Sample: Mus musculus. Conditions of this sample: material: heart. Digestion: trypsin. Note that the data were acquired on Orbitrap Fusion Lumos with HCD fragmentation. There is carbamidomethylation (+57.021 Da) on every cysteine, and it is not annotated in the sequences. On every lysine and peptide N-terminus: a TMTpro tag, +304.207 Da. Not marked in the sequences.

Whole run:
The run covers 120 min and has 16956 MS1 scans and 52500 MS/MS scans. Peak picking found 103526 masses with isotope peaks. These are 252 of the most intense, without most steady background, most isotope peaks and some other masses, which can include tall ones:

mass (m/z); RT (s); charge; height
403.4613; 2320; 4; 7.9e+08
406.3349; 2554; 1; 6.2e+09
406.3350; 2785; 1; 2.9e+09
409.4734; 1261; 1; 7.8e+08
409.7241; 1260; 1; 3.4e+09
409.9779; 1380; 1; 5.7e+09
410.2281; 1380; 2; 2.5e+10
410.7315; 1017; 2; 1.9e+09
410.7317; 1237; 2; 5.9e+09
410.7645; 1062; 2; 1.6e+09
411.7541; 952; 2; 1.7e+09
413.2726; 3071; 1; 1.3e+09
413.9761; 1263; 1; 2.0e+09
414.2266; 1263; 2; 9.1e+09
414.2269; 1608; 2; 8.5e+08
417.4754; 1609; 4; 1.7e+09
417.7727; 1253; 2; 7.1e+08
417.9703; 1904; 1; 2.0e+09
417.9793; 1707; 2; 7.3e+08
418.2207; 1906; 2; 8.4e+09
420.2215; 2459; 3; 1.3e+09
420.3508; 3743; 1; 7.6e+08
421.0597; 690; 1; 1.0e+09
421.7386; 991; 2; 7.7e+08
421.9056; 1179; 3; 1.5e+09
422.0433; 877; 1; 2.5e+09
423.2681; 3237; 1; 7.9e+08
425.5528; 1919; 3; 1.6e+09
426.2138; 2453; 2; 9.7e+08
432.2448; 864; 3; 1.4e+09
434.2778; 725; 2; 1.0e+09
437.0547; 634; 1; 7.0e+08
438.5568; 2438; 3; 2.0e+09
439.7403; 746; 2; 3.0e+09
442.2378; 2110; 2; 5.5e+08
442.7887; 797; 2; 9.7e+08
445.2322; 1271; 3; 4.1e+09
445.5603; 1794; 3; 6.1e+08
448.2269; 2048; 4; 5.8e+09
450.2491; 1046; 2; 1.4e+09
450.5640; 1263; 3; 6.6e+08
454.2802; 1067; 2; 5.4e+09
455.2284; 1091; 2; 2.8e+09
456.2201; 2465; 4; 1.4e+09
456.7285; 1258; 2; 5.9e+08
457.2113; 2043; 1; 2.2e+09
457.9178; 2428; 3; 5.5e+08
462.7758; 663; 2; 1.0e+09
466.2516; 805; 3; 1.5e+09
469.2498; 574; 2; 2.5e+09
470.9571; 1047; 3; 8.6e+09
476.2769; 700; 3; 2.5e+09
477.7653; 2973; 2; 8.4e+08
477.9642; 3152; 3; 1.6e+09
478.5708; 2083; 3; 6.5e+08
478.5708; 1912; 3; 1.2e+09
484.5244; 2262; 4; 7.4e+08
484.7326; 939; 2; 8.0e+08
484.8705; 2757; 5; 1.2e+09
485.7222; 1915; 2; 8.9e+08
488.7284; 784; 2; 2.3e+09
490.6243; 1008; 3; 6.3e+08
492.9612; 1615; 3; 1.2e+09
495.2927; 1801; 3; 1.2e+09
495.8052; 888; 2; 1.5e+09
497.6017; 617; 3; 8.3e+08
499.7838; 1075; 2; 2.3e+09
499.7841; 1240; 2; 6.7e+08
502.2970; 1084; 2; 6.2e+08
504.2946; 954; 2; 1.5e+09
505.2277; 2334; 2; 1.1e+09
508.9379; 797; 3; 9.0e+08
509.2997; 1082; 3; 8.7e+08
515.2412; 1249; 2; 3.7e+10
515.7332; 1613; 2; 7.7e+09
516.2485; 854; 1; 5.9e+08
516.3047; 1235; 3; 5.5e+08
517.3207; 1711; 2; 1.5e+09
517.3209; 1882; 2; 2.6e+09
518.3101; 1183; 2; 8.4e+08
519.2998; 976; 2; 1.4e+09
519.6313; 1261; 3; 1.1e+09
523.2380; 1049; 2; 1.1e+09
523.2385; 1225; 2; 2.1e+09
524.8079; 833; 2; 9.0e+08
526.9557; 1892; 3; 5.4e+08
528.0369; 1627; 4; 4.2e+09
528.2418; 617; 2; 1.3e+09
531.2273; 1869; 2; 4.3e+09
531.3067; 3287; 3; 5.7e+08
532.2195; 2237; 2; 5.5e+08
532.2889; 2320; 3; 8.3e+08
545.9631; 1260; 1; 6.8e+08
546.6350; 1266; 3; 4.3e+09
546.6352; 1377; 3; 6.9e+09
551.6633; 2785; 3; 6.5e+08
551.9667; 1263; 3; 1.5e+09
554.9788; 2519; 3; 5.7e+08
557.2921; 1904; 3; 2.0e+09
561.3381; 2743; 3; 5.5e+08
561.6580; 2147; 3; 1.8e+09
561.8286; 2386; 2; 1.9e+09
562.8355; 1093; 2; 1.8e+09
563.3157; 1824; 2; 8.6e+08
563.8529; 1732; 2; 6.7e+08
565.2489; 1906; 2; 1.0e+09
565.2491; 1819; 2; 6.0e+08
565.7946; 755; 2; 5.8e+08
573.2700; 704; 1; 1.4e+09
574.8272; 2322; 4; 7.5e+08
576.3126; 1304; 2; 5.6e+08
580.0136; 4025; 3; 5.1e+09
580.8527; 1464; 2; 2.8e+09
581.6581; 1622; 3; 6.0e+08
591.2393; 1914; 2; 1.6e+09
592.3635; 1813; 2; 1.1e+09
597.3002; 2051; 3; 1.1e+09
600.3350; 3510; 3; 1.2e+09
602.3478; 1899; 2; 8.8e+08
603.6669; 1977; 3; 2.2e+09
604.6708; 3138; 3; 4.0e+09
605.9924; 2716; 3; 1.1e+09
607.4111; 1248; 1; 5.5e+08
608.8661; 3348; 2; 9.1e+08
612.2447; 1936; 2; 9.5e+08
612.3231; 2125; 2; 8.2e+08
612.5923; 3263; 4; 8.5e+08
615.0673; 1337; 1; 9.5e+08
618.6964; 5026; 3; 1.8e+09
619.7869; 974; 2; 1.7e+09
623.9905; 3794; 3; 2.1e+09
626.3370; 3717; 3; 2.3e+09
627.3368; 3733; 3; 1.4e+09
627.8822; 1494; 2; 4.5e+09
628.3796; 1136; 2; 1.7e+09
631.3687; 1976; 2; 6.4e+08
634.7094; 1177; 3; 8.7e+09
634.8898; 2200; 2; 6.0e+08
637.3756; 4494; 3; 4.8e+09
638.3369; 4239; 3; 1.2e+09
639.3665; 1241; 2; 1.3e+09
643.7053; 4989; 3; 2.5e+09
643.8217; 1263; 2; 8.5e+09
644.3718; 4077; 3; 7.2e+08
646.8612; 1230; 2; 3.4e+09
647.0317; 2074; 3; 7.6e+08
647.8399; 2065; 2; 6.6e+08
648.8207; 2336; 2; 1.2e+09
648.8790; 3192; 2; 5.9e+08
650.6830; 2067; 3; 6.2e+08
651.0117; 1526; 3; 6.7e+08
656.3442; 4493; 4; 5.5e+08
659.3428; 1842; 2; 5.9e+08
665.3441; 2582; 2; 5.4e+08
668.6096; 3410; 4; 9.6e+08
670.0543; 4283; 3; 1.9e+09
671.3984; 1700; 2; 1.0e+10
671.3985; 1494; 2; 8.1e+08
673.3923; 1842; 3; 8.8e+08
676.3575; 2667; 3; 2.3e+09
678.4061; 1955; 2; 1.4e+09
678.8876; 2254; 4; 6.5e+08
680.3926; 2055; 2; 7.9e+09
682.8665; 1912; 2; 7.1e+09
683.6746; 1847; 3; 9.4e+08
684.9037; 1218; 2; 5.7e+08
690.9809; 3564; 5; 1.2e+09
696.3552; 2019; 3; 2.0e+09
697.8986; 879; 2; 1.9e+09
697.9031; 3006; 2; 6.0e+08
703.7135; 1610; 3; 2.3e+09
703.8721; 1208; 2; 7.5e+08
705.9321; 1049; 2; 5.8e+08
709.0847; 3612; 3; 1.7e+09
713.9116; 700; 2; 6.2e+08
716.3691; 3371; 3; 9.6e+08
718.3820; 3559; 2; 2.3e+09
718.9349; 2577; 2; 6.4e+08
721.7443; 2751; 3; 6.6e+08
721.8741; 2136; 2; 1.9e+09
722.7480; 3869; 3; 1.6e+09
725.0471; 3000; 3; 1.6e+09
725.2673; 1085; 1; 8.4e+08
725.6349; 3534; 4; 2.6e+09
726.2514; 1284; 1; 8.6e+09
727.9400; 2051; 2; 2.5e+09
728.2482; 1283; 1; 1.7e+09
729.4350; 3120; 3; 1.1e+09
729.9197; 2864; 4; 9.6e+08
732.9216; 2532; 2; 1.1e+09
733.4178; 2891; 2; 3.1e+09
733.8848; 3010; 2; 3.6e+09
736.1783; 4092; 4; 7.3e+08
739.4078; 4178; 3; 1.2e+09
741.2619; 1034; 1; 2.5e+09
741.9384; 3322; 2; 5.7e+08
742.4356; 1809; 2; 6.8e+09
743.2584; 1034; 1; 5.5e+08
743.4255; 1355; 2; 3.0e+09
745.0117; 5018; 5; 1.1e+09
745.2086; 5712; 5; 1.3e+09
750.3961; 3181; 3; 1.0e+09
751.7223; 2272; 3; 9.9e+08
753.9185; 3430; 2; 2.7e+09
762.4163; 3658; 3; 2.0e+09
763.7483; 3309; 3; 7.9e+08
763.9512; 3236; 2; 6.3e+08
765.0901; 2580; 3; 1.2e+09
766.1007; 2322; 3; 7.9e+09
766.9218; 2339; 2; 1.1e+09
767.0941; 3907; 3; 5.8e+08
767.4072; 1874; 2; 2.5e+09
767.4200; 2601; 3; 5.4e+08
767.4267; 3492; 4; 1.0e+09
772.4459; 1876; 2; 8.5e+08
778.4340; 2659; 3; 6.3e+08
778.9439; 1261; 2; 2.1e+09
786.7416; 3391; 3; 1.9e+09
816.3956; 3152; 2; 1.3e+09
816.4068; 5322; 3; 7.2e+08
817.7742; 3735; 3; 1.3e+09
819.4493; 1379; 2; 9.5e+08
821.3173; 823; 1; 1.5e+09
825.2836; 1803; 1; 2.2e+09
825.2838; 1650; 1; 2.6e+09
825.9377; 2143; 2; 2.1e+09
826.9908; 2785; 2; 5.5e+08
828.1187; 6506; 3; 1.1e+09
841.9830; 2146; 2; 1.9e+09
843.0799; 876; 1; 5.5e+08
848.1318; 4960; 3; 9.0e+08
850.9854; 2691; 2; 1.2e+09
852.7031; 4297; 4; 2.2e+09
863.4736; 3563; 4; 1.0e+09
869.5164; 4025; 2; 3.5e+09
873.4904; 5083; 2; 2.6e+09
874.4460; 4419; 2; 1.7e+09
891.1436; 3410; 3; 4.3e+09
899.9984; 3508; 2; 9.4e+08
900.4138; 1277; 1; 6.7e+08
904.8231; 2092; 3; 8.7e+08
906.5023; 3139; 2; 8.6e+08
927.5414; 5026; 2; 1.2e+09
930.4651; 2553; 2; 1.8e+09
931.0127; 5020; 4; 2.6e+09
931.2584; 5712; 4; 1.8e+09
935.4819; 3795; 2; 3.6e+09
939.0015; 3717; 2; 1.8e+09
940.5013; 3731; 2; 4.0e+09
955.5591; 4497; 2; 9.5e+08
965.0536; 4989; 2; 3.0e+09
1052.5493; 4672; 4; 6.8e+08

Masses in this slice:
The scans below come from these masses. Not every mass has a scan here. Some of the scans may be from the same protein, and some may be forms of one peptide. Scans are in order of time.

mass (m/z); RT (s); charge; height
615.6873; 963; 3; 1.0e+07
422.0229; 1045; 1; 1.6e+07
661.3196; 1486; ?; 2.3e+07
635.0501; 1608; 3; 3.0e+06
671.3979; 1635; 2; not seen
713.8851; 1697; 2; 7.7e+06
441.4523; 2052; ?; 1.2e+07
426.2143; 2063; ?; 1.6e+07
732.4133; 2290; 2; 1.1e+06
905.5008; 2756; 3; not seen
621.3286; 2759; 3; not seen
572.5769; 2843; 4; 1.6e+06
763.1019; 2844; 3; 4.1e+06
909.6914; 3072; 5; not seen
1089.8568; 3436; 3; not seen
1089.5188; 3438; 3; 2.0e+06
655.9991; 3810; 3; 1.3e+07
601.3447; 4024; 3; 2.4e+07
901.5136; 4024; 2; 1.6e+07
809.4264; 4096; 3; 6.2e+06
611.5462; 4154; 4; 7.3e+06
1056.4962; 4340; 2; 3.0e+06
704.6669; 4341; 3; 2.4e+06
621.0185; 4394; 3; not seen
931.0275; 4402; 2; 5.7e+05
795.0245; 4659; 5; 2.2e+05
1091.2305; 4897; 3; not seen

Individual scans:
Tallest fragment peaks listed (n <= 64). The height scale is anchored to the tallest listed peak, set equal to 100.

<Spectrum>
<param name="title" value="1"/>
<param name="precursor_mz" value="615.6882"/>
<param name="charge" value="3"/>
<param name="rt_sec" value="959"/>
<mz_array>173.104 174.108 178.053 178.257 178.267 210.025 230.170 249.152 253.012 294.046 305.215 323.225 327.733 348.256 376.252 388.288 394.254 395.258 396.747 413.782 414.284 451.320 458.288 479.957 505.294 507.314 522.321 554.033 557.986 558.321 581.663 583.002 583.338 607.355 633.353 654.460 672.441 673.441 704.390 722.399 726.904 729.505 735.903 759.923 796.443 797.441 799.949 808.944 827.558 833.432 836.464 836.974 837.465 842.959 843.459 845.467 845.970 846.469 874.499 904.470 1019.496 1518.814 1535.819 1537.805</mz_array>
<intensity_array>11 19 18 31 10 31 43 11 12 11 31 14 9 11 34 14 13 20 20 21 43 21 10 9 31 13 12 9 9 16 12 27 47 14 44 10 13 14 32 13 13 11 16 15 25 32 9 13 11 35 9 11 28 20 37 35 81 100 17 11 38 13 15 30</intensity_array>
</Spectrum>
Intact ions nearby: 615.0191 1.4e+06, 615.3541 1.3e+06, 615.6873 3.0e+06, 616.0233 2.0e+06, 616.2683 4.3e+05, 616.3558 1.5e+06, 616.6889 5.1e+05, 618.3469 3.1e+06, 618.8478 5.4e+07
Interpretation: AQ[Deamidated]QPASRGALASRAR
Estimated probability: 45%
From: Xylosyltransferase 1 (Xylt1, Q811B1), if the peptide is right
Marked peaks: whole tag at 305.22; a1 at 348.26; b1 at 376.25; b2 at 505.29; y11 2+ at 558.32; b3 at 633.35; b12 2+ at 722.40

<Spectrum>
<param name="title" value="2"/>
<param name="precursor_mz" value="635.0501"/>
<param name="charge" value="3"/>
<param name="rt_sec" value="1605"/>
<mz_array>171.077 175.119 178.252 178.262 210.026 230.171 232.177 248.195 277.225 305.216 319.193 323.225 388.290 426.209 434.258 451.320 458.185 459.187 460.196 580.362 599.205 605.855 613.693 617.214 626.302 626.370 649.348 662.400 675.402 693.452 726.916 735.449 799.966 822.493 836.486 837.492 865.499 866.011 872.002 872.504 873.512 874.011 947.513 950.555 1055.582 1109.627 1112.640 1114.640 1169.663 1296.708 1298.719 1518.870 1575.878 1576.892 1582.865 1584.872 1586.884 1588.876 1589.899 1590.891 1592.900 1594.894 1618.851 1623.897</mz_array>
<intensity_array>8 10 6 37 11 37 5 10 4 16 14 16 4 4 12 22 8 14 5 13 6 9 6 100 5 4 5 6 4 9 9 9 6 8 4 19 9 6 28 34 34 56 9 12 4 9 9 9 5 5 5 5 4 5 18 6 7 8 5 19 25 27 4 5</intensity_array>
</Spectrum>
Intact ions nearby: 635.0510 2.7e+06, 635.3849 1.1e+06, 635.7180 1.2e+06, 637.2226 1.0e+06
Interpretation: ESQKEIEK
Estimated probability: 90%
From: Coiled-coil domain-containing protein 127 (Ccdc127, Q3TC33)
Marked peaks: whole tag at 305.22; b1 at 434.26; y1 at 451.32; y2 at 580.36; b5 2+ at 605.86; b3 at 649.35; b6 2+ at 662.40; y3 at 693.45; b7 2+ at 726.92; y7 2+ at 735.45; y4 at 822.49

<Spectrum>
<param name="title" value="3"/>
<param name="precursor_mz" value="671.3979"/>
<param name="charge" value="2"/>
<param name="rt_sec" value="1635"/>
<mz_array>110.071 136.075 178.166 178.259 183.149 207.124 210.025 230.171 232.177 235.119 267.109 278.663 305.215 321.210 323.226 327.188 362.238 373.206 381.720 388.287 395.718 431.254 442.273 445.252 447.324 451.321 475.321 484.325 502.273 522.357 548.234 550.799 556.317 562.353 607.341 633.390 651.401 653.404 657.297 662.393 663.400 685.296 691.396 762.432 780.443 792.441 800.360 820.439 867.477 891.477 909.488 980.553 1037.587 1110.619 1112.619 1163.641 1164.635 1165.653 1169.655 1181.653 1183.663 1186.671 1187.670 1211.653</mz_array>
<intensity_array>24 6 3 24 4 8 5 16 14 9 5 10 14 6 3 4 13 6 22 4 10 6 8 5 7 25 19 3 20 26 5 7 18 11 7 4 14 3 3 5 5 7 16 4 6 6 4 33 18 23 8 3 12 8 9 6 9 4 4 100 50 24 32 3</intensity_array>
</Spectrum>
Interpretation: GLSEEAK
Estimated probability: 99%
From: Myosin light chain kinase 3 (Mylk3, Q3UIZ8)
Marked peaks: whole tag at 305.22; b1 at 362.24; y4-H2O 2+ at 381.72; a2 at 447.32; y1 at 451.32; b2 at 475.32; y2 at 522.36; b3 at 562.35; y3-H2O at 633.39; y3 at 651.40; p-H2O 2+ at 662.39; a4 at 663.40; b4 at 691.40; y4-H2O at 762.43; y4 at 780.44; a5 at 792.44; b5 at 820.44; y5 at 867.48; b6 at 891.48; y6 at 980.55

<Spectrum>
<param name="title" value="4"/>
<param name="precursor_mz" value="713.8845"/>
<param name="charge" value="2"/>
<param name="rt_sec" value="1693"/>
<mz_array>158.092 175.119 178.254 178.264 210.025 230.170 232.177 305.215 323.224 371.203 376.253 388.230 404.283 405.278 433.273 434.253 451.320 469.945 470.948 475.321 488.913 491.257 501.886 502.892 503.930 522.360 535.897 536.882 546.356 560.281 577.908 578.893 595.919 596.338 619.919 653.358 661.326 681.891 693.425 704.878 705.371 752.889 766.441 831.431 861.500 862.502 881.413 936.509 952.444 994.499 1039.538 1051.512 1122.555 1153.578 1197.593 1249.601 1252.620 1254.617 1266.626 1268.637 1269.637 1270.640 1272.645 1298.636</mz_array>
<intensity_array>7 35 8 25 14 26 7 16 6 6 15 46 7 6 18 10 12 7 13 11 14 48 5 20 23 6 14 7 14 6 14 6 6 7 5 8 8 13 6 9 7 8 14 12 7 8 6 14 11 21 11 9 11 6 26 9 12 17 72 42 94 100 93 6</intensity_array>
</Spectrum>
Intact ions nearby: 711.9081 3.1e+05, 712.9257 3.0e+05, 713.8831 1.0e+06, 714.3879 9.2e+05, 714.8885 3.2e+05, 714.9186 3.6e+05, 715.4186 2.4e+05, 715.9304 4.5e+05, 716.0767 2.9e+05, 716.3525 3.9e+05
Interpretation: QYGITGDNVR
Estimated probability: 99%
From: CDK5 regulatory subunit-associated protein 3 (Cdk5rap3, Q99LM2)
Marked peaks: y1-NH3 at 158.09; y1 at 175.12; whole tag at 305.22; y3-NH3 at 371.20; y3 at 388.23; a1 at 405.28; b1 at 433.27; y5 at 560.28; b2 at 596.34; b3 at 653.36; y6 at 661.33; p-H2O 2+ at 704.88; p-NH3 2+ at 705.37; b4 at 766.44; y8 at 831.43; y9 at 994.50; b7 at 1039.54; b8 at 1153.58

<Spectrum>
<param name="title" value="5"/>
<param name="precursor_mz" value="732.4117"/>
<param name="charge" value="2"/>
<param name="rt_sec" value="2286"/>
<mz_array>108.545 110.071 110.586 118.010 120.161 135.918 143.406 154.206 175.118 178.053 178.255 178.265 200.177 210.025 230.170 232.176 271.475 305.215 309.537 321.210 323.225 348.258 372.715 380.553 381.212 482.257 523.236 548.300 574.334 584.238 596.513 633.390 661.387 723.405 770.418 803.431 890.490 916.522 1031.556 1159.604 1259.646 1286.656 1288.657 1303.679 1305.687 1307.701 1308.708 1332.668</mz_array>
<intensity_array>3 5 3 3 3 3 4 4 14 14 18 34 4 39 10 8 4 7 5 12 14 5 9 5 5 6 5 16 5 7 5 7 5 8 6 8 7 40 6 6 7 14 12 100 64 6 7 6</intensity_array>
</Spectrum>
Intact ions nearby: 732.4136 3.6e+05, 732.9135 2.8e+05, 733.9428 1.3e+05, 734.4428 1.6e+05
Interpretation: GADLTQAGASLR
Estimated probability: 90%
From: Myosin light chain kinase 3 (Mylk3, Q3UIZ8)
Marked peaks: y1 at 175.12; whole tag at 305.22; b3 at 548.30; y6 at 574.33; a4 at 633.39; b4 at 661.39; p-H2O 2+ at 723.41; y8 at 803.43; b6 at 890.49; y9 at 916.52; y10 at 1031.56; b10-NH3 at 1159.60

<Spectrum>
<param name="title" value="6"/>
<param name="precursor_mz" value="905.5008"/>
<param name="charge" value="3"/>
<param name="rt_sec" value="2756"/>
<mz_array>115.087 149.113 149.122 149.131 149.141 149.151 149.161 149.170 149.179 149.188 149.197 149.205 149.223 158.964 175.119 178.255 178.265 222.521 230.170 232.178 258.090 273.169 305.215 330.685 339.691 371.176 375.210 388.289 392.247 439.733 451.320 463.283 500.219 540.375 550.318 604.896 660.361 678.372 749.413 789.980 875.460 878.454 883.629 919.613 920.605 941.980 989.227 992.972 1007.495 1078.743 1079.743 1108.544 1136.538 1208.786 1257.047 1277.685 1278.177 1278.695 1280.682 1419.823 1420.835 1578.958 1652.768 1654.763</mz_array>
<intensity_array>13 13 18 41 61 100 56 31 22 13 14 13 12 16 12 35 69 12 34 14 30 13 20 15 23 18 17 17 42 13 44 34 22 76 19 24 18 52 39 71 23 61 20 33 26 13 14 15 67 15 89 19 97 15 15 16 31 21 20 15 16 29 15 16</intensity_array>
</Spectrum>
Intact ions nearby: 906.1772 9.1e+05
Interpretation: SASQAEEEPCLEPVKK
Estimated probability: 99%
From: Voltage-dependent L-type calcium channel subunit beta-2 (Cacnb2, Q8CC27)
Marked peaks: internal PC at 258.09; whole tag at 305.22; internal PCL at 371.18; b1 at 392.25; y1 at 451.32; b2 at 463.28; internal EPCL at 500.22; y4 2+ at 540.38; b3 at 550.32; y5 2+ at 604.90; b4-H2O at 660.36; b4 at 678.37; b5 at 749.41; y8 2+ at 789.98; b6 at 878.45; y2 at 883.63; b7 at 1007.50; y4 at 1079.74; a8 at 1108.54; b8 at 1136.54; y5 at 1208.79; y8 at 1578.96

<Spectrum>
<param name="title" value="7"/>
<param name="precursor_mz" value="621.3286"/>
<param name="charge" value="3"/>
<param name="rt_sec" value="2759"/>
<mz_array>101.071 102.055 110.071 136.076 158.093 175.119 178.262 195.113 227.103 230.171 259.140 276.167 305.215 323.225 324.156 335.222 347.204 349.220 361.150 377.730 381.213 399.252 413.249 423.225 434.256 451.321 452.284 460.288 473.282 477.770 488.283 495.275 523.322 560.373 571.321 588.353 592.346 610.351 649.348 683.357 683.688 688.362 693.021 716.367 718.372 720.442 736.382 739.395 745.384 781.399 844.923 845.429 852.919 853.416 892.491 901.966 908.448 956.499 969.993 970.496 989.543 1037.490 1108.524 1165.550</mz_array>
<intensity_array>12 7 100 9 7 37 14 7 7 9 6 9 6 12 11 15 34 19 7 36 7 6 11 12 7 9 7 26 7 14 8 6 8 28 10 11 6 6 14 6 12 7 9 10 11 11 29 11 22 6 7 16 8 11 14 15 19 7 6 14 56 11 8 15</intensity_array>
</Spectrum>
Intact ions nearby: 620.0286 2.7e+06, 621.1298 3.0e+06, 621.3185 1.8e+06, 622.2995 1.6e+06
Interpretation: ESQSHPGDFVLSVR
Estimated probability: 98%
From: Tyrosine-protein phosphatase non-receptor type 11 (Ptpn11, P35235)
Marked peaks: imm(Q) at 101.07; imm(E) at 102.06; imm(H) at 110.07; y1-NH3 at 158.09; y1 at 175.12; whole tag at 305.22; b1 at 434.26; y9 2+ at 495.28; b3 at 649.35; b4-H2O at 718.37; y6 at 720.44; b4 at 736.38; y8 at 892.49; b6 at 970.50; y9 at 989.54

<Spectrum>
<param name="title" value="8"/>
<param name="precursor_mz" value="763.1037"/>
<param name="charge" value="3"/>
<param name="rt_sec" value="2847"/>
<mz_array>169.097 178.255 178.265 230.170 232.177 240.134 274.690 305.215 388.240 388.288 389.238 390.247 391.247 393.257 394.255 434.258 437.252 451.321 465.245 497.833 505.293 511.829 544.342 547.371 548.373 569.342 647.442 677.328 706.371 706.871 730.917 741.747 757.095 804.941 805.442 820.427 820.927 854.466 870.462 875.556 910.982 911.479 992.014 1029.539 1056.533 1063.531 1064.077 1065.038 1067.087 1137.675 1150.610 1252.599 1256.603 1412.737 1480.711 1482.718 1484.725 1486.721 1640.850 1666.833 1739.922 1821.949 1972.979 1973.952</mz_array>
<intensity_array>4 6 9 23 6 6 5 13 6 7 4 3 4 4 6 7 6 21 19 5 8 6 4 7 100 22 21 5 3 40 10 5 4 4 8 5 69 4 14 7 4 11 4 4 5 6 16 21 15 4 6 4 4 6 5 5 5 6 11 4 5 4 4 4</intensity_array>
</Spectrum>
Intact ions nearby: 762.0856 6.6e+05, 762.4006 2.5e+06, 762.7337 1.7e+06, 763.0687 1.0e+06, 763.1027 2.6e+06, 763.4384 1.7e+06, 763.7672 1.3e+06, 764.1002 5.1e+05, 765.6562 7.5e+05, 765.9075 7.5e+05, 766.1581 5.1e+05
Interpretation: EKGVDCDIDVPK
Estimated probability: 90%
From: Tyrosine-protein phosphatase non-receptor type 11 (Ptpn11, P35235)
Marked peaks: y2 2+ at 274.69; whole tag at 305.22; b1 at 434.26; y1 at 451.32; b4 2+ at 511.83; y2 at 548.37; b5 2+ at 569.34; y3 at 647.44; b7 2+ at 706.87; p-H2O 3+ at 757.10; b9 2+ at 820.93; b10 2+ at 870.46; y5 at 875.56; b5 at 1137.68; y7 at 1150.61; b7 at 1412.74; b9 at 1640.85; b10 at 1739.92

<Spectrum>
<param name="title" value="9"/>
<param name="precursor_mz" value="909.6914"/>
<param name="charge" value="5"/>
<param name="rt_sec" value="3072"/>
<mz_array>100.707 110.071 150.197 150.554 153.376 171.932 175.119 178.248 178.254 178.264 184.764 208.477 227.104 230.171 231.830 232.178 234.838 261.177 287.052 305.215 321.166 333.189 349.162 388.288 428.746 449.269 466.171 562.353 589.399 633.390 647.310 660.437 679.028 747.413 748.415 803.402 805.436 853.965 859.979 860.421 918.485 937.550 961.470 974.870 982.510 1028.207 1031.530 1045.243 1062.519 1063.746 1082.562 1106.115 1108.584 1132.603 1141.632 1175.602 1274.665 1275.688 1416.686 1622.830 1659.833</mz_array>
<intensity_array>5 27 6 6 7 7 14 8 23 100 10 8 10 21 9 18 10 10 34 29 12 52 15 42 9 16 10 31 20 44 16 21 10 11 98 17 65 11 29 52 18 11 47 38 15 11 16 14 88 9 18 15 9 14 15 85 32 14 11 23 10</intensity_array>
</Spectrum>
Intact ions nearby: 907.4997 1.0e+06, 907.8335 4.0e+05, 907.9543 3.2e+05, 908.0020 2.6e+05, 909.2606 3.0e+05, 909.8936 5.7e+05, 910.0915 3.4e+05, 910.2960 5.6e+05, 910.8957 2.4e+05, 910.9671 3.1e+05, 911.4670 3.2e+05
Interpretation: GSLADGPEENKEQAEVAGVKPNHVLTTGGVQADASR
Estimated probability: 99%
From: Myosin light chain kinase 3 (Mylk3, Q3UIZ8)
Marked peaks: imm(H) at 110.07; y1 at 175.12; internal PE at 227.10; whole tag at 305.22; y3 at 333.19; internal PNH at 349.16; b2 at 449.27; b3 at 562.35; internal GVK at 589.40; b4 at 633.39; y6 at 647.31; internal AGVK at 660.44; b5 at 748.42; y8 at 803.40; b6 at 805.44; b11 2+ at 853.97; y9 at 860.42; b12 2+ at 918.49; y10 at 961.47; b20 3+ at 974.87; b13 2+ at 982.51; b8 at 1031.53; b22 3+ at 1045.24; y11 at 1062.52; b15 2+ at 1082.56; y19 2+ at 1106.12; y20 2+ at 1141.63; y12 at 1175.60; y13 at 1274.67; y16 at 1622.83

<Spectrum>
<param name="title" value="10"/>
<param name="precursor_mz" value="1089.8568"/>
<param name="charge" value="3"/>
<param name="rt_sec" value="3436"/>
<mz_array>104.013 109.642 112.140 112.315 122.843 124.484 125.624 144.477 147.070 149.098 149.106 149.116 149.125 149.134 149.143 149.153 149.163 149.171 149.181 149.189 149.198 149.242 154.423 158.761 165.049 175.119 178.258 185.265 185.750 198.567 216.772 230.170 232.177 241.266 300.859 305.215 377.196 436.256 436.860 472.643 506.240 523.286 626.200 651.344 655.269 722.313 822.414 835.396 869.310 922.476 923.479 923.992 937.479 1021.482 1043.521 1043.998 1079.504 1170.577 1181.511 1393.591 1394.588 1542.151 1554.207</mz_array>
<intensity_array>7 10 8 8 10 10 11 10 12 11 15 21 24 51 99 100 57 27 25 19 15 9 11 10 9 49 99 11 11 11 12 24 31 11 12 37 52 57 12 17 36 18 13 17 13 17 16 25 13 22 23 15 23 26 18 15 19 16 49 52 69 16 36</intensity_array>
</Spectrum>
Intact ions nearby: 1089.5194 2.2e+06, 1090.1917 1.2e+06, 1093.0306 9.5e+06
Interpretation: MSQGGGQETSSSKPDCWLSEEAMR picked at isotope +1
Estimated probability: 99%
From: Myosin light chain kinase 3 (Mylk3, Q3UIZ8)
Marked peaks: y1 at 175.12; whole tag at 305.22; y3 at 377.20; b1 at 436.26; y4 at 506.24; b2 at 523.29; b3 at 651.34; y6 at 722.31; b6 at 822.41; y7 at 835.40; b13 2+ at 937.48; y8 at 1021.48; b15 2+ at 1043.52; y15 2+ at 1044.00; b8 at 1079.50; y9 at 1181.51; y11 at 1393.59; y11 13C at 1394.59

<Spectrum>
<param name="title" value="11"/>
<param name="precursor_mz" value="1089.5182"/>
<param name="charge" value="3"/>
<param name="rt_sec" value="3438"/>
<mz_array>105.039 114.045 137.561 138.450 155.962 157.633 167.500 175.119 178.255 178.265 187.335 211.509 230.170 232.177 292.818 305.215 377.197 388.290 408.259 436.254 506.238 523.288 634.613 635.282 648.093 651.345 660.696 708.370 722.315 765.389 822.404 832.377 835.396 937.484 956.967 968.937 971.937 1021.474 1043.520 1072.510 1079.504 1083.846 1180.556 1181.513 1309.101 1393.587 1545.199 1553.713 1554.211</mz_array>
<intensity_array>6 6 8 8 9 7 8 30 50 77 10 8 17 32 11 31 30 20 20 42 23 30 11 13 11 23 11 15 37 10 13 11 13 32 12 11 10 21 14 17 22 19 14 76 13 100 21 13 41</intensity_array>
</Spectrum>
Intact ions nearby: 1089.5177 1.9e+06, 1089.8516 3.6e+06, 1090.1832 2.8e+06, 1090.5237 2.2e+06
Interpretation: MSQGGGQETSSSKPDCWLSEEAMR
Estimated probability: 99%
From: Myosin light chain kinase 3 (Mylk3, Q3UIZ8)
Marked peaks: y1 at 175.12; whole tag at 305.22; y3 at 377.20; a1 at 408.26; b1 at 436.25; y4 at 506.24; b2 at 523.29; y5 at 635.28; b3 at 651.35; b4 at 708.37; y6 at 722.32; b5 at 765.39; b6 at 822.40; y7 at 835.40; b13 2+ at 937.48; y13 2+ at 956.97; y8 at 1021.47; b15 2+ at 1043.52; b8 at 1079.50; p-NH3 3+ at 1083.85; b9 at 1180.56; y9 at 1181.51; y11 at 1393.59

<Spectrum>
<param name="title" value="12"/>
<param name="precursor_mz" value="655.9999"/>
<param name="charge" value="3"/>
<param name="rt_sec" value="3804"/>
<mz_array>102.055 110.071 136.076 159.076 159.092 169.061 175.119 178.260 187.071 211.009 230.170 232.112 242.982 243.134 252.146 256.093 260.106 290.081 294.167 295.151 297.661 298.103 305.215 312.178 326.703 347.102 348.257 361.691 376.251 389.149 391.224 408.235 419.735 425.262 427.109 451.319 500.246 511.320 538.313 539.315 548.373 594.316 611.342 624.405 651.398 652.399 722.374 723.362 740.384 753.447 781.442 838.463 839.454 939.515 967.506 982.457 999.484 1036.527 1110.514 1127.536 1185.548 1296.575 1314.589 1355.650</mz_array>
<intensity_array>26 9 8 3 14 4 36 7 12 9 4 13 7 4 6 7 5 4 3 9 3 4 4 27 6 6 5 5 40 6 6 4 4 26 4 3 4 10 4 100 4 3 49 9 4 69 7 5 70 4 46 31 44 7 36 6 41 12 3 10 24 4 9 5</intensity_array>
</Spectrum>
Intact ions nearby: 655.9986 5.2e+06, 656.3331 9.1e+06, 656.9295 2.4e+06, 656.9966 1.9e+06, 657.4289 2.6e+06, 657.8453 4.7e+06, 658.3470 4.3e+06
Interpretation: AYLEGECVEWLHR
Estimated probability: 99%
From: H-2 class I histocompatibility antigen, D-B alpha chain (H2-D1, P01899) (or a close relative)
Marked peaks: imm(E) at 102.06; imm(H) at 110.07; imm(Y) at 136.08; internal EG-CO at 159.08; imm(W) at 159.09; internal EG-H2O at 169.06; y1 at 175.12; internal EG at 187.07; internal CV-CO at 232.11; internal LE at 243.13; internal CV at 260.11; internal EC at 290.08; y2-H2O at 294.17; y2-NH3 at 295.15; y4-NH3 2+ at 297.66; whole tag at 305.22; y2 at 312.18; internal GEC at 347.10; a1 at 348.26; y5-H2O 2+ at 361.69; b1 at 376.25; internal ECV at 389.15; y3-NH3 at 408.24; y3 at 425.26; y7 2+ at 500.25; a2 at 511.32; b2 at 539.32; y4-NH3 at 594.32; y4 at 611.34; a3 at 624.41; b3 at 652.40; y5-H2O at 722.37; y5-NH3 at 723.36; y5 at 740.38; a4 at 753.45; b4 at 781.44; b5 at 838.46; y6 at 839.45; a6 at 939.52; b6 at 967.51; y7-NH3 at 982.46; y7 at 999.48; y8-H2O at 1110.51; b7 at 1127.54; y9 at 1185.55; y10-H2O at 1296.58; y10 at 1314.59; b9 at 1355.65

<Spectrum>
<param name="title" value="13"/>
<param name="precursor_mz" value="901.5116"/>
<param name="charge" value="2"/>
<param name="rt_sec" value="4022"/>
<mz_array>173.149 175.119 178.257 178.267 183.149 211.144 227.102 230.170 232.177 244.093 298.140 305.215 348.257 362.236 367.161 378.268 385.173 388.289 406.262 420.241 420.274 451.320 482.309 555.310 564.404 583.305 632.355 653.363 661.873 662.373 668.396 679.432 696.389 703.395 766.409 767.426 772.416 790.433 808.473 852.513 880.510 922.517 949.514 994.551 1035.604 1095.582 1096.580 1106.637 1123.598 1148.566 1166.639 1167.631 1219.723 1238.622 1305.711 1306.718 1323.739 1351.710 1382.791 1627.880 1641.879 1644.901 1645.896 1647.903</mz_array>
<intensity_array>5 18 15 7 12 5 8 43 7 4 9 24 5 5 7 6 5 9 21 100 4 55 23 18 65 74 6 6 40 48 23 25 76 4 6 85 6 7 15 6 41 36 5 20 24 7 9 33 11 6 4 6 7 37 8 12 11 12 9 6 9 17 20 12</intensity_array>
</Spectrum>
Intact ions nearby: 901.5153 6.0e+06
Interpretation: DYIALNEDLK
Estimated probability: 80%
Could also be: DYLALNEDLK (confidence 20%)
Mass alone cannot separate the I and L versions.
From: H-2 class I histocompatibility antigen, D-B alpha chain (H2-D1, P01899) (or a close relative)
Marked peaks under the best match: internal NE at 244.09; whole tag at 305.22; b1 at 420.24; y1 at 451.32; a2 at 555.31; y2 at 564.40; b2 at 583.31; a3 at 668.40; y3 at 679.43; b3 at 696.39; b4 at 767.43; y4 at 808.47; a5 at 852.51; b5 at 880.51; y5 at 922.52; b6 at 994.55; y6 at 1035.60; y7 at 1106.64; b7 at 1123.60; y8 at 1219.72; b8 at 1238.62; b9 at 1351.71; y9 at 1382.79

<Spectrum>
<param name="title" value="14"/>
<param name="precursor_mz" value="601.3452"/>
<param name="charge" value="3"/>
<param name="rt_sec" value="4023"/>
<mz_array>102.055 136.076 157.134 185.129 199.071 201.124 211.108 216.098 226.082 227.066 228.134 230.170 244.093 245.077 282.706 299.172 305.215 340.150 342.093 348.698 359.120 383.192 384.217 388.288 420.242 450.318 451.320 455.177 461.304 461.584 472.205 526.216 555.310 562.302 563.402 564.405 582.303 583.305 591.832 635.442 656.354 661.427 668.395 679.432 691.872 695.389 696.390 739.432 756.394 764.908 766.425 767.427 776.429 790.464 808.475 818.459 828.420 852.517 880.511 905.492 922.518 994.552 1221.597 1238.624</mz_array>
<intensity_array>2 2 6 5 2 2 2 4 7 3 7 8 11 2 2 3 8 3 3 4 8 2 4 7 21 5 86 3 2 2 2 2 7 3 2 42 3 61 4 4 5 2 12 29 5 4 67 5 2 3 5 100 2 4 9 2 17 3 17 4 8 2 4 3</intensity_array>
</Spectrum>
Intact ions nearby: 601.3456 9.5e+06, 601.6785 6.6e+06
Interpretation: DYIALNEDLK
Estimated probability: 80%
Could also be: DYLALNEDLK (confidence 20%)
Mass alone cannot separate the I and L versions.
From: H-2 class I histocompatibility antigen, D-B alpha chain (H2-D1, P01899) (or a close relative)
Marked peaks under the best match: imm(E) at 102.06; imm(Y) at 136.08; internal IA-CO at 157.13; internal IA at 185.13; internal NE-CO at 216.10; internal NE-H2O at 226.08; internal ED-H2O at 227.07; internal LN at 228.13; internal NE at 244.09; internal ED at 245.08; y2 2+ at 282.71; internal ALN at 299.17; whole tag at 305.22; internal NED at 359.12; b1 at 420.24; y1 at 451.32; internal LNED at 472.21; a2 at 555.31; y2 at 564.41; b2 at 583.31; y3-H2O at 661.43; a3 at 668.40; y3 at 679.43; b3 at 696.39; a4 at 739.43; b4 at 767.43; y4-H2O at 790.46; y4 at 808.48; a5 at 852.52; b5 at 880.51; y5-NH3 at 905.49; y5 at 922.52; b6 at 994.55; b8-NH3 at 1221.60; b8 at 1238.62

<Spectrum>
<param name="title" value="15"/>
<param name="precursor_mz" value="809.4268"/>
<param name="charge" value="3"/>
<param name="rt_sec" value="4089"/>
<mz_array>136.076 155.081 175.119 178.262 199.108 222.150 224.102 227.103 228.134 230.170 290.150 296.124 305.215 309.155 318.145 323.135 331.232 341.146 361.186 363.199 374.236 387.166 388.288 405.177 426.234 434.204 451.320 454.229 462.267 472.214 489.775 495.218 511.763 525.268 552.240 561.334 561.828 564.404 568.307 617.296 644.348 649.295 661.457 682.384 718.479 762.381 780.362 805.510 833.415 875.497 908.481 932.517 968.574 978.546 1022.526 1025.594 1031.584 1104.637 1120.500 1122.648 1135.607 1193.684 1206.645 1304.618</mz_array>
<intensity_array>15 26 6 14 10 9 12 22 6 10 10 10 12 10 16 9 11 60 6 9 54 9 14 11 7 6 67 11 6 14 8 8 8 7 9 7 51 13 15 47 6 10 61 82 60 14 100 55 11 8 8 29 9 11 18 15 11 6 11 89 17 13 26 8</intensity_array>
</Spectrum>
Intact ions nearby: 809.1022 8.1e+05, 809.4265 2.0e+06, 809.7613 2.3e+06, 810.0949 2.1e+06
Interpretation: NLM[Oxidation]DFYEAPPLLIEERR
Estimated probability: 30%
From: P3 protein (Slc10a3, J3JSA1), if the peptide is right
Marked peaks: imm(Y) at 136.08; y1 at 175.12; y9 2+ at 561.83; y8 at 1025.59; y9-H2O at 1104.64; y9 at 1122.65; y10 at 1193.68

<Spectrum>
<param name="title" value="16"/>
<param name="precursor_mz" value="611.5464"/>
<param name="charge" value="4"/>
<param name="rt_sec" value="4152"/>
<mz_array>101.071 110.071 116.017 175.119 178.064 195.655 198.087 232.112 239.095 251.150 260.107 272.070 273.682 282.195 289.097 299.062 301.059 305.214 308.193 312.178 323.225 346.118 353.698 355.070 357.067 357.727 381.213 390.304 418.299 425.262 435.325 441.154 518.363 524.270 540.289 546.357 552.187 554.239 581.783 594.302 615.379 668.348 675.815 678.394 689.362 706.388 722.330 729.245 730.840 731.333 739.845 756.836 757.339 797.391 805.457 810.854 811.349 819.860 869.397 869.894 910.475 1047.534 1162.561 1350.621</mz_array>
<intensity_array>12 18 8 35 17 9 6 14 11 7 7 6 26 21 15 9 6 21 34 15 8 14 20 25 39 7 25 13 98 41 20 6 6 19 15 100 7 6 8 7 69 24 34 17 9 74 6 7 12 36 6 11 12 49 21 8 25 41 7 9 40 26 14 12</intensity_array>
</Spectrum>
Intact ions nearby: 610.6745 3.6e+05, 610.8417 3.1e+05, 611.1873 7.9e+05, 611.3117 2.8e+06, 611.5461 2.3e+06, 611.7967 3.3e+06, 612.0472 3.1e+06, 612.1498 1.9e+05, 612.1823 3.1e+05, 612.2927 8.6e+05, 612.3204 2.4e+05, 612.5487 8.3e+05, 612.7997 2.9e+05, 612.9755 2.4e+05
Interpretation: LQCVCQGMDHLEQDLHR
Estimated probability: 99%
From: Myosin light chain kinase 3 (Mylk3, Q3UIZ8)
Marked peaks: imm(Q) at 101.07; imm(H) at 110.07; y1 at 175.12; internal CV-CO at 232.11; internal HL at 251.15; internal CV at 260.11; internal QC at 289.10; whole tag at 305.21; y2 at 312.18; internal CQG at 346.12; a1 at 390.30; b1 at 418.30; y3 at 425.26; internal GMDH at 441.15; a2 at 518.36; y8 2+ at 524.27; y4 at 540.29; b2 at 546.36; y9 2+ at 581.78; y5 at 668.35; y11 2+ at 675.82; a3 at 678.39; b3-NH3 at 689.36; b3 at 706.39; y12-H2O 2+ at 730.84; y12-NH3 2+ at 731.33; y12 2+ at 739.85; y6 at 797.39; b4 at 805.46; y13-H2O 2+ at 810.85; y13-NH3 2+ at 811.35; y13 2+ at 819.86; y14 2+ at 869.40; y14 2+ 13C at 869.89; y7 at 910.48; y8 at 1047.53; y9 at 1162.56; y11 at 1350.62

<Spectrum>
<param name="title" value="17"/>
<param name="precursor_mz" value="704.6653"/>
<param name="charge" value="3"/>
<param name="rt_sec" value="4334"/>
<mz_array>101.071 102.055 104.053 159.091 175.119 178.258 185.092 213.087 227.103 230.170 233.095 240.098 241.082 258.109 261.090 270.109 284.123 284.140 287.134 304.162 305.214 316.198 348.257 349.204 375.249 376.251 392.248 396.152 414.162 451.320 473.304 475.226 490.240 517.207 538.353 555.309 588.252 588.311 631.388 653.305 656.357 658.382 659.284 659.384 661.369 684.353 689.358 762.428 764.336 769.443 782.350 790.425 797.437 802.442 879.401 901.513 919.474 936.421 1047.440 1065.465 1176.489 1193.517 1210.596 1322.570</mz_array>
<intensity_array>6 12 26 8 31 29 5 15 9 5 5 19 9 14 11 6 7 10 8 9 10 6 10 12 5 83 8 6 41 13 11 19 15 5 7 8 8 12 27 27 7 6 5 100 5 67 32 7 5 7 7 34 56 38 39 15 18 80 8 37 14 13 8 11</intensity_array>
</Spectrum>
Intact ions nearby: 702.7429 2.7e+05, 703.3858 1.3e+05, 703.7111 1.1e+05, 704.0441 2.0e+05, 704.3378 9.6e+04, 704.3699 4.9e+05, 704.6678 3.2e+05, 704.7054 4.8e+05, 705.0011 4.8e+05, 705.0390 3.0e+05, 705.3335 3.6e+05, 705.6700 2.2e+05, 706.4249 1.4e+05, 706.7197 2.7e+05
Interpretation: APWMEQEGPEYWER
Estimated probability: 99%
From: H-2 class I histocompatibility antigen, D-B alpha chain (H2-D1, P01899) (or a close relative)
Marked peaks: imm(Q) at 101.07; imm(E) at 102.06; imm(M) at 104.05; imm(W) at 159.09; y1 at 175.12; internal PE at 227.10; internal ME-CO at 233.10; internal EQ-H2O at 240.10; internal EQ at 258.11; internal ME at 261.09; internal EGP at 284.12; internal PW at 284.14; y2-NH3 at 287.13; y2 at 304.16; whole tag at 305.21; a1 at 348.26; b1 at 376.25; b2 at 473.30; y3 at 490.24; a3 at 631.39; y4 at 653.31; b3 at 659.38; a4 at 762.43; y5-H2O at 764.34; y5 at 782.35; b4 at 790.43; y6 at 879.40; b5 at 919.47; y7 at 936.42; y8 at 1065.47; y9-NH3 at 1176.49; y9 at 1193.52; y10 at 1322.57

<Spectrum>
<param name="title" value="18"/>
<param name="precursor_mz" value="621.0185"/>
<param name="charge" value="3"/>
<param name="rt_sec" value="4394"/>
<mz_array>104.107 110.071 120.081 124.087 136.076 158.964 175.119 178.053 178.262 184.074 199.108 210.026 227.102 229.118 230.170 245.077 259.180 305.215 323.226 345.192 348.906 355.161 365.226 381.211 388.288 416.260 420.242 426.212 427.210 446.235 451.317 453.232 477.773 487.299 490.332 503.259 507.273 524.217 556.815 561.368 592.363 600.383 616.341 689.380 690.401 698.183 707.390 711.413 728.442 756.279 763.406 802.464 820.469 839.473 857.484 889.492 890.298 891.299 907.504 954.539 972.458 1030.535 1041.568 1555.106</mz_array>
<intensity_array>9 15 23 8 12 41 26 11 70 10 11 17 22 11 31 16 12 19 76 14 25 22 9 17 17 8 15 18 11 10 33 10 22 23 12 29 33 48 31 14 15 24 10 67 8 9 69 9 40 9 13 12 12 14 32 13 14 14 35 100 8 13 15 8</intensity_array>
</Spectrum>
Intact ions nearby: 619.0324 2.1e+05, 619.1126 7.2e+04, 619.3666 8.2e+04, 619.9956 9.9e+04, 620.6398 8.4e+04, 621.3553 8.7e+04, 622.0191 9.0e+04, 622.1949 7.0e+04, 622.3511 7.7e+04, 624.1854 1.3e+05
Interpretation: DSISLSPEQLAQLR
Estimated probability: 99%
From: Carbonic anhydrase 1 (Ca1, P13634)
Marked peaks: y1 at 175.12; internal PE-CO at 199.11; internal PE at 227.10; whole tag at 305.22; internal PEQ at 355.16; y3 at 416.26; b1 at 420.24; y8 2+ at 477.77; y4 at 487.30; b2 at 507.27; a3 at 592.36; y5 at 600.38; b4-H2O at 689.38; b4 at 707.39; y6-NH3 at 711.41; y6 at 728.44; b5-H2O at 802.46; b5 at 820.47; y7-H2O at 839.47; y7 at 857.48; b6-H2O at 889.49; b6 at 907.50; y8 at 954.54; y9 at 1041.57

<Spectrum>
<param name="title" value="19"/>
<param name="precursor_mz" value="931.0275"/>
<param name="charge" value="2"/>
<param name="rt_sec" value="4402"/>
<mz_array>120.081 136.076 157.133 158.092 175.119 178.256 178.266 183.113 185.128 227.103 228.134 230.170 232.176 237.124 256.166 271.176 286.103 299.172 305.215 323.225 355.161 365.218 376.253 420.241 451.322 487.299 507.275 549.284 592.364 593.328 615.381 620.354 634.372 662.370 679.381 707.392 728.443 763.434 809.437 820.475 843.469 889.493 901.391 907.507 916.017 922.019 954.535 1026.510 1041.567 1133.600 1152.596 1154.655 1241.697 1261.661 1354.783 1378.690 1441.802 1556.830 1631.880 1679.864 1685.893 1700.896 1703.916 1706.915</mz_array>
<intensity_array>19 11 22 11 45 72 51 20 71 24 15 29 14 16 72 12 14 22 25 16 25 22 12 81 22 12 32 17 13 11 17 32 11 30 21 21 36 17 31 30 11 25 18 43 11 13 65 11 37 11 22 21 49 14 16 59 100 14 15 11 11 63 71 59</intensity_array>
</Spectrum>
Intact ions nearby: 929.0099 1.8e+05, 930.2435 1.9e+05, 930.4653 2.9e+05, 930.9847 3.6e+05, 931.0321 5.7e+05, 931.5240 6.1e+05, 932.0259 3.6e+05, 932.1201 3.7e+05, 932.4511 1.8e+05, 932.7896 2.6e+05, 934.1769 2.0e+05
The same neutral mass as scan 18, at another charge and at about the same time. The peaks in common include scan 18's b4, b5, b6, y1, y4, y6, y8 and y9.
Interpretation: DSISLSPEQLAQLR
Estimated probability: 99%
From: Carbonic anhydrase 1 (Ca1, P13634)
Marked peaks: y1-NH3 at 158.09; y1 at 175.12; y2-NH3 at 271.18; whole tag at 305.22; internal PEQ at 355.16; b1 at 420.24; y4 at 487.30; b2 at 507.28; a3 at 592.36; b3 at 620.35; b4 at 707.39; y6 at 728.44; b5 at 820.48; b6-H2O at 889.49; b6 at 907.51; p-H2O 2+ at 922.02; y8 at 954.54; y9 at 1041.57; b8 at 1133.60; y10 at 1154.66; y11 at 1241.70; b9 at 1261.66; y12 at 1354.78; y13 at 1441.80; b12-NH3 at 1556.83

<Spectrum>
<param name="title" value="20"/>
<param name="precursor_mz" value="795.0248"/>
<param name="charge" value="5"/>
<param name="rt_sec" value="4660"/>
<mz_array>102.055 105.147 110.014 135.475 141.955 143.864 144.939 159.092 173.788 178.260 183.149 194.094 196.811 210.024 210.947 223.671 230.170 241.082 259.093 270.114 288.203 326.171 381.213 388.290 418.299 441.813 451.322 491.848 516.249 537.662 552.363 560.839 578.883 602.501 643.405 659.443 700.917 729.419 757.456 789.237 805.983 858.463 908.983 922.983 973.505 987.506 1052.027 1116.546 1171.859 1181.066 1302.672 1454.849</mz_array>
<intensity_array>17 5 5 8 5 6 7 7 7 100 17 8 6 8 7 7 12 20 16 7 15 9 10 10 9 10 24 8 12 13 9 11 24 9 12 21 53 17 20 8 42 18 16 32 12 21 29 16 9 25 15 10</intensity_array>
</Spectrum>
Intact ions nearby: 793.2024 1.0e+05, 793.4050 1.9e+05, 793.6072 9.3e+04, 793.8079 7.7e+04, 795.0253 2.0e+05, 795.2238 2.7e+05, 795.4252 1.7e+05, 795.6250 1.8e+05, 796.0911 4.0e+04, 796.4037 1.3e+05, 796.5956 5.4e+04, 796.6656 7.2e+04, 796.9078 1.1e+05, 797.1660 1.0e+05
Interpretation: LLQIIDRDGEEEEEEEEPLDESSVKK
Estimated probability: 99%
From: Beta-catenin-like protein 1 (Ctnnbl1, Q9CWL8)
Marked peaks: imm(E) at 102.06; internal EE-H2O at 241.08; internal EE at 259.09; internal PLD at 326.17; b1 at 418.30; y1 at 451.32; y3 2+ at 491.85; y9 3+ at 537.66; y6 2+ at 643.41; b3 at 659.44; y7 2+ at 700.92; b10 2+ at 729.42; y8 2+ at 757.46; y9 2+ at 805.98; b12 2+ at 858.46; b13 2+ at 922.98; b14 2+ at 987.51; b15 2+ at 1052.03; b16 2+ at 1116.55; b17 2+ at 1181.07

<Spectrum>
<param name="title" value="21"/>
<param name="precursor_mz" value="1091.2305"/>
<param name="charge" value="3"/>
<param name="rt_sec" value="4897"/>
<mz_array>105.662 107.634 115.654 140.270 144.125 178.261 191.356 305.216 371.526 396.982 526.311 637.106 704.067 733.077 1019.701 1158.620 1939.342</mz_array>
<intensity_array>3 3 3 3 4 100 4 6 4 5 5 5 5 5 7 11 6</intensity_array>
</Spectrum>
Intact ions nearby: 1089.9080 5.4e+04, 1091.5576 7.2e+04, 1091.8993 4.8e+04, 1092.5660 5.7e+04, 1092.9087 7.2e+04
Interpretation: none found

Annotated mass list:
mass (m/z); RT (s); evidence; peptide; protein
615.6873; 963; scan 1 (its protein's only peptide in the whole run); AQ[Deamidated]QPASRGALASRAR (only a guess); Xylt1, if the peptide is right (rests on one peptide)
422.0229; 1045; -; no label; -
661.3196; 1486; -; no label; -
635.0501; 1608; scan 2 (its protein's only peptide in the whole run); ESQKEIEK; Ccdc127 (rests on one peptide)
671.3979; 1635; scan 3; GLSEEAK; Mylk3
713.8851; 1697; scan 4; QYGITGDNVR; Cdk5rap3
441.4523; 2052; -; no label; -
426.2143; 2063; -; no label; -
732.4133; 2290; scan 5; GADLTQAGASLR; Mylk3
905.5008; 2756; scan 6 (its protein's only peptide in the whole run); SASQAEEEPCLEPVKK; Cacnb2 (rests on one peptide)
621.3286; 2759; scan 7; ESQSHPGDFVLSVR; Ptpn11
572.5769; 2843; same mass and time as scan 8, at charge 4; EKGVDCDIDVPK; Ptpn11
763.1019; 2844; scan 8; EKGVDCDIDVPK; Ptpn11
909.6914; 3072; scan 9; GSLADGPEENKEQAEVAGVKPNHVLTTGGVQADASR; Mylk3
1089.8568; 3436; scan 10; MSQGGGQETSSSKPDCWLSEEAMR picked at isotope +1; Mylk3
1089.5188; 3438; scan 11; MSQGGGQETSSSKPDCWLSEEAMR; Mylk3
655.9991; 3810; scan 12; AYLEGECVEWLHR; H2-D1 (or a close relative)
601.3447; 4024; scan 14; DYIALNEDLK (I or L uncertain); H2-D1 (or a close relative)
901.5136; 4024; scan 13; DYIALNEDLK (I or L uncertain); H2-D1 (or a close relative)
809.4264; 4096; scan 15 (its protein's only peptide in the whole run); NLM[Oxidation]DFYEAPPLLIEERR (only a guess); Slc10a3, if the peptide is right (rests on one peptide)
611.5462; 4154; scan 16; LQCVCQGMDHLEQDLHR; Mylk3
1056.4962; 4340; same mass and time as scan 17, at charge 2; APWMEQEGPEYWER; H2-D1 (or a close relative)
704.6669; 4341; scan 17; APWMEQEGPEYWER; H2-D1 (or a close relative)
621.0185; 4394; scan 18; DSISLSPEQLAQLR; Ca1
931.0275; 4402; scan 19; DSISLSPEQLAQLR; Ca1
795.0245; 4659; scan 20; LLQIIDRDGEEEEEEEEPLDESSVKK; Ctnnbl1
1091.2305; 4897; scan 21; no label; -

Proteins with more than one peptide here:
- Scans 3, 5, 9, 10, 11 and 16: 5 peptides of Myosin light chain kinase 3 (Mylk3, Q3UIZ8). These scans cover residues 53-69, 154-189, 218-229, 280-303 and 714-720 of its 795 residues.
- Scans 7 and 8: 2 peptides of Tyrosine-protein phosphatase non-receptor type 11 (Ptpn11, P35235). These scans cover residues 139-152 and 481-492 of its 593 residues.
- Scans 12, 13, 14 and 17: 3 peptides of H-2 class I histocompatibility antigen, D-B alpha chain (H2-D1, P01899). These scans cover residues 73-86, 146-155 and 182-194 of its 362 residues. Each could also come from a close relative.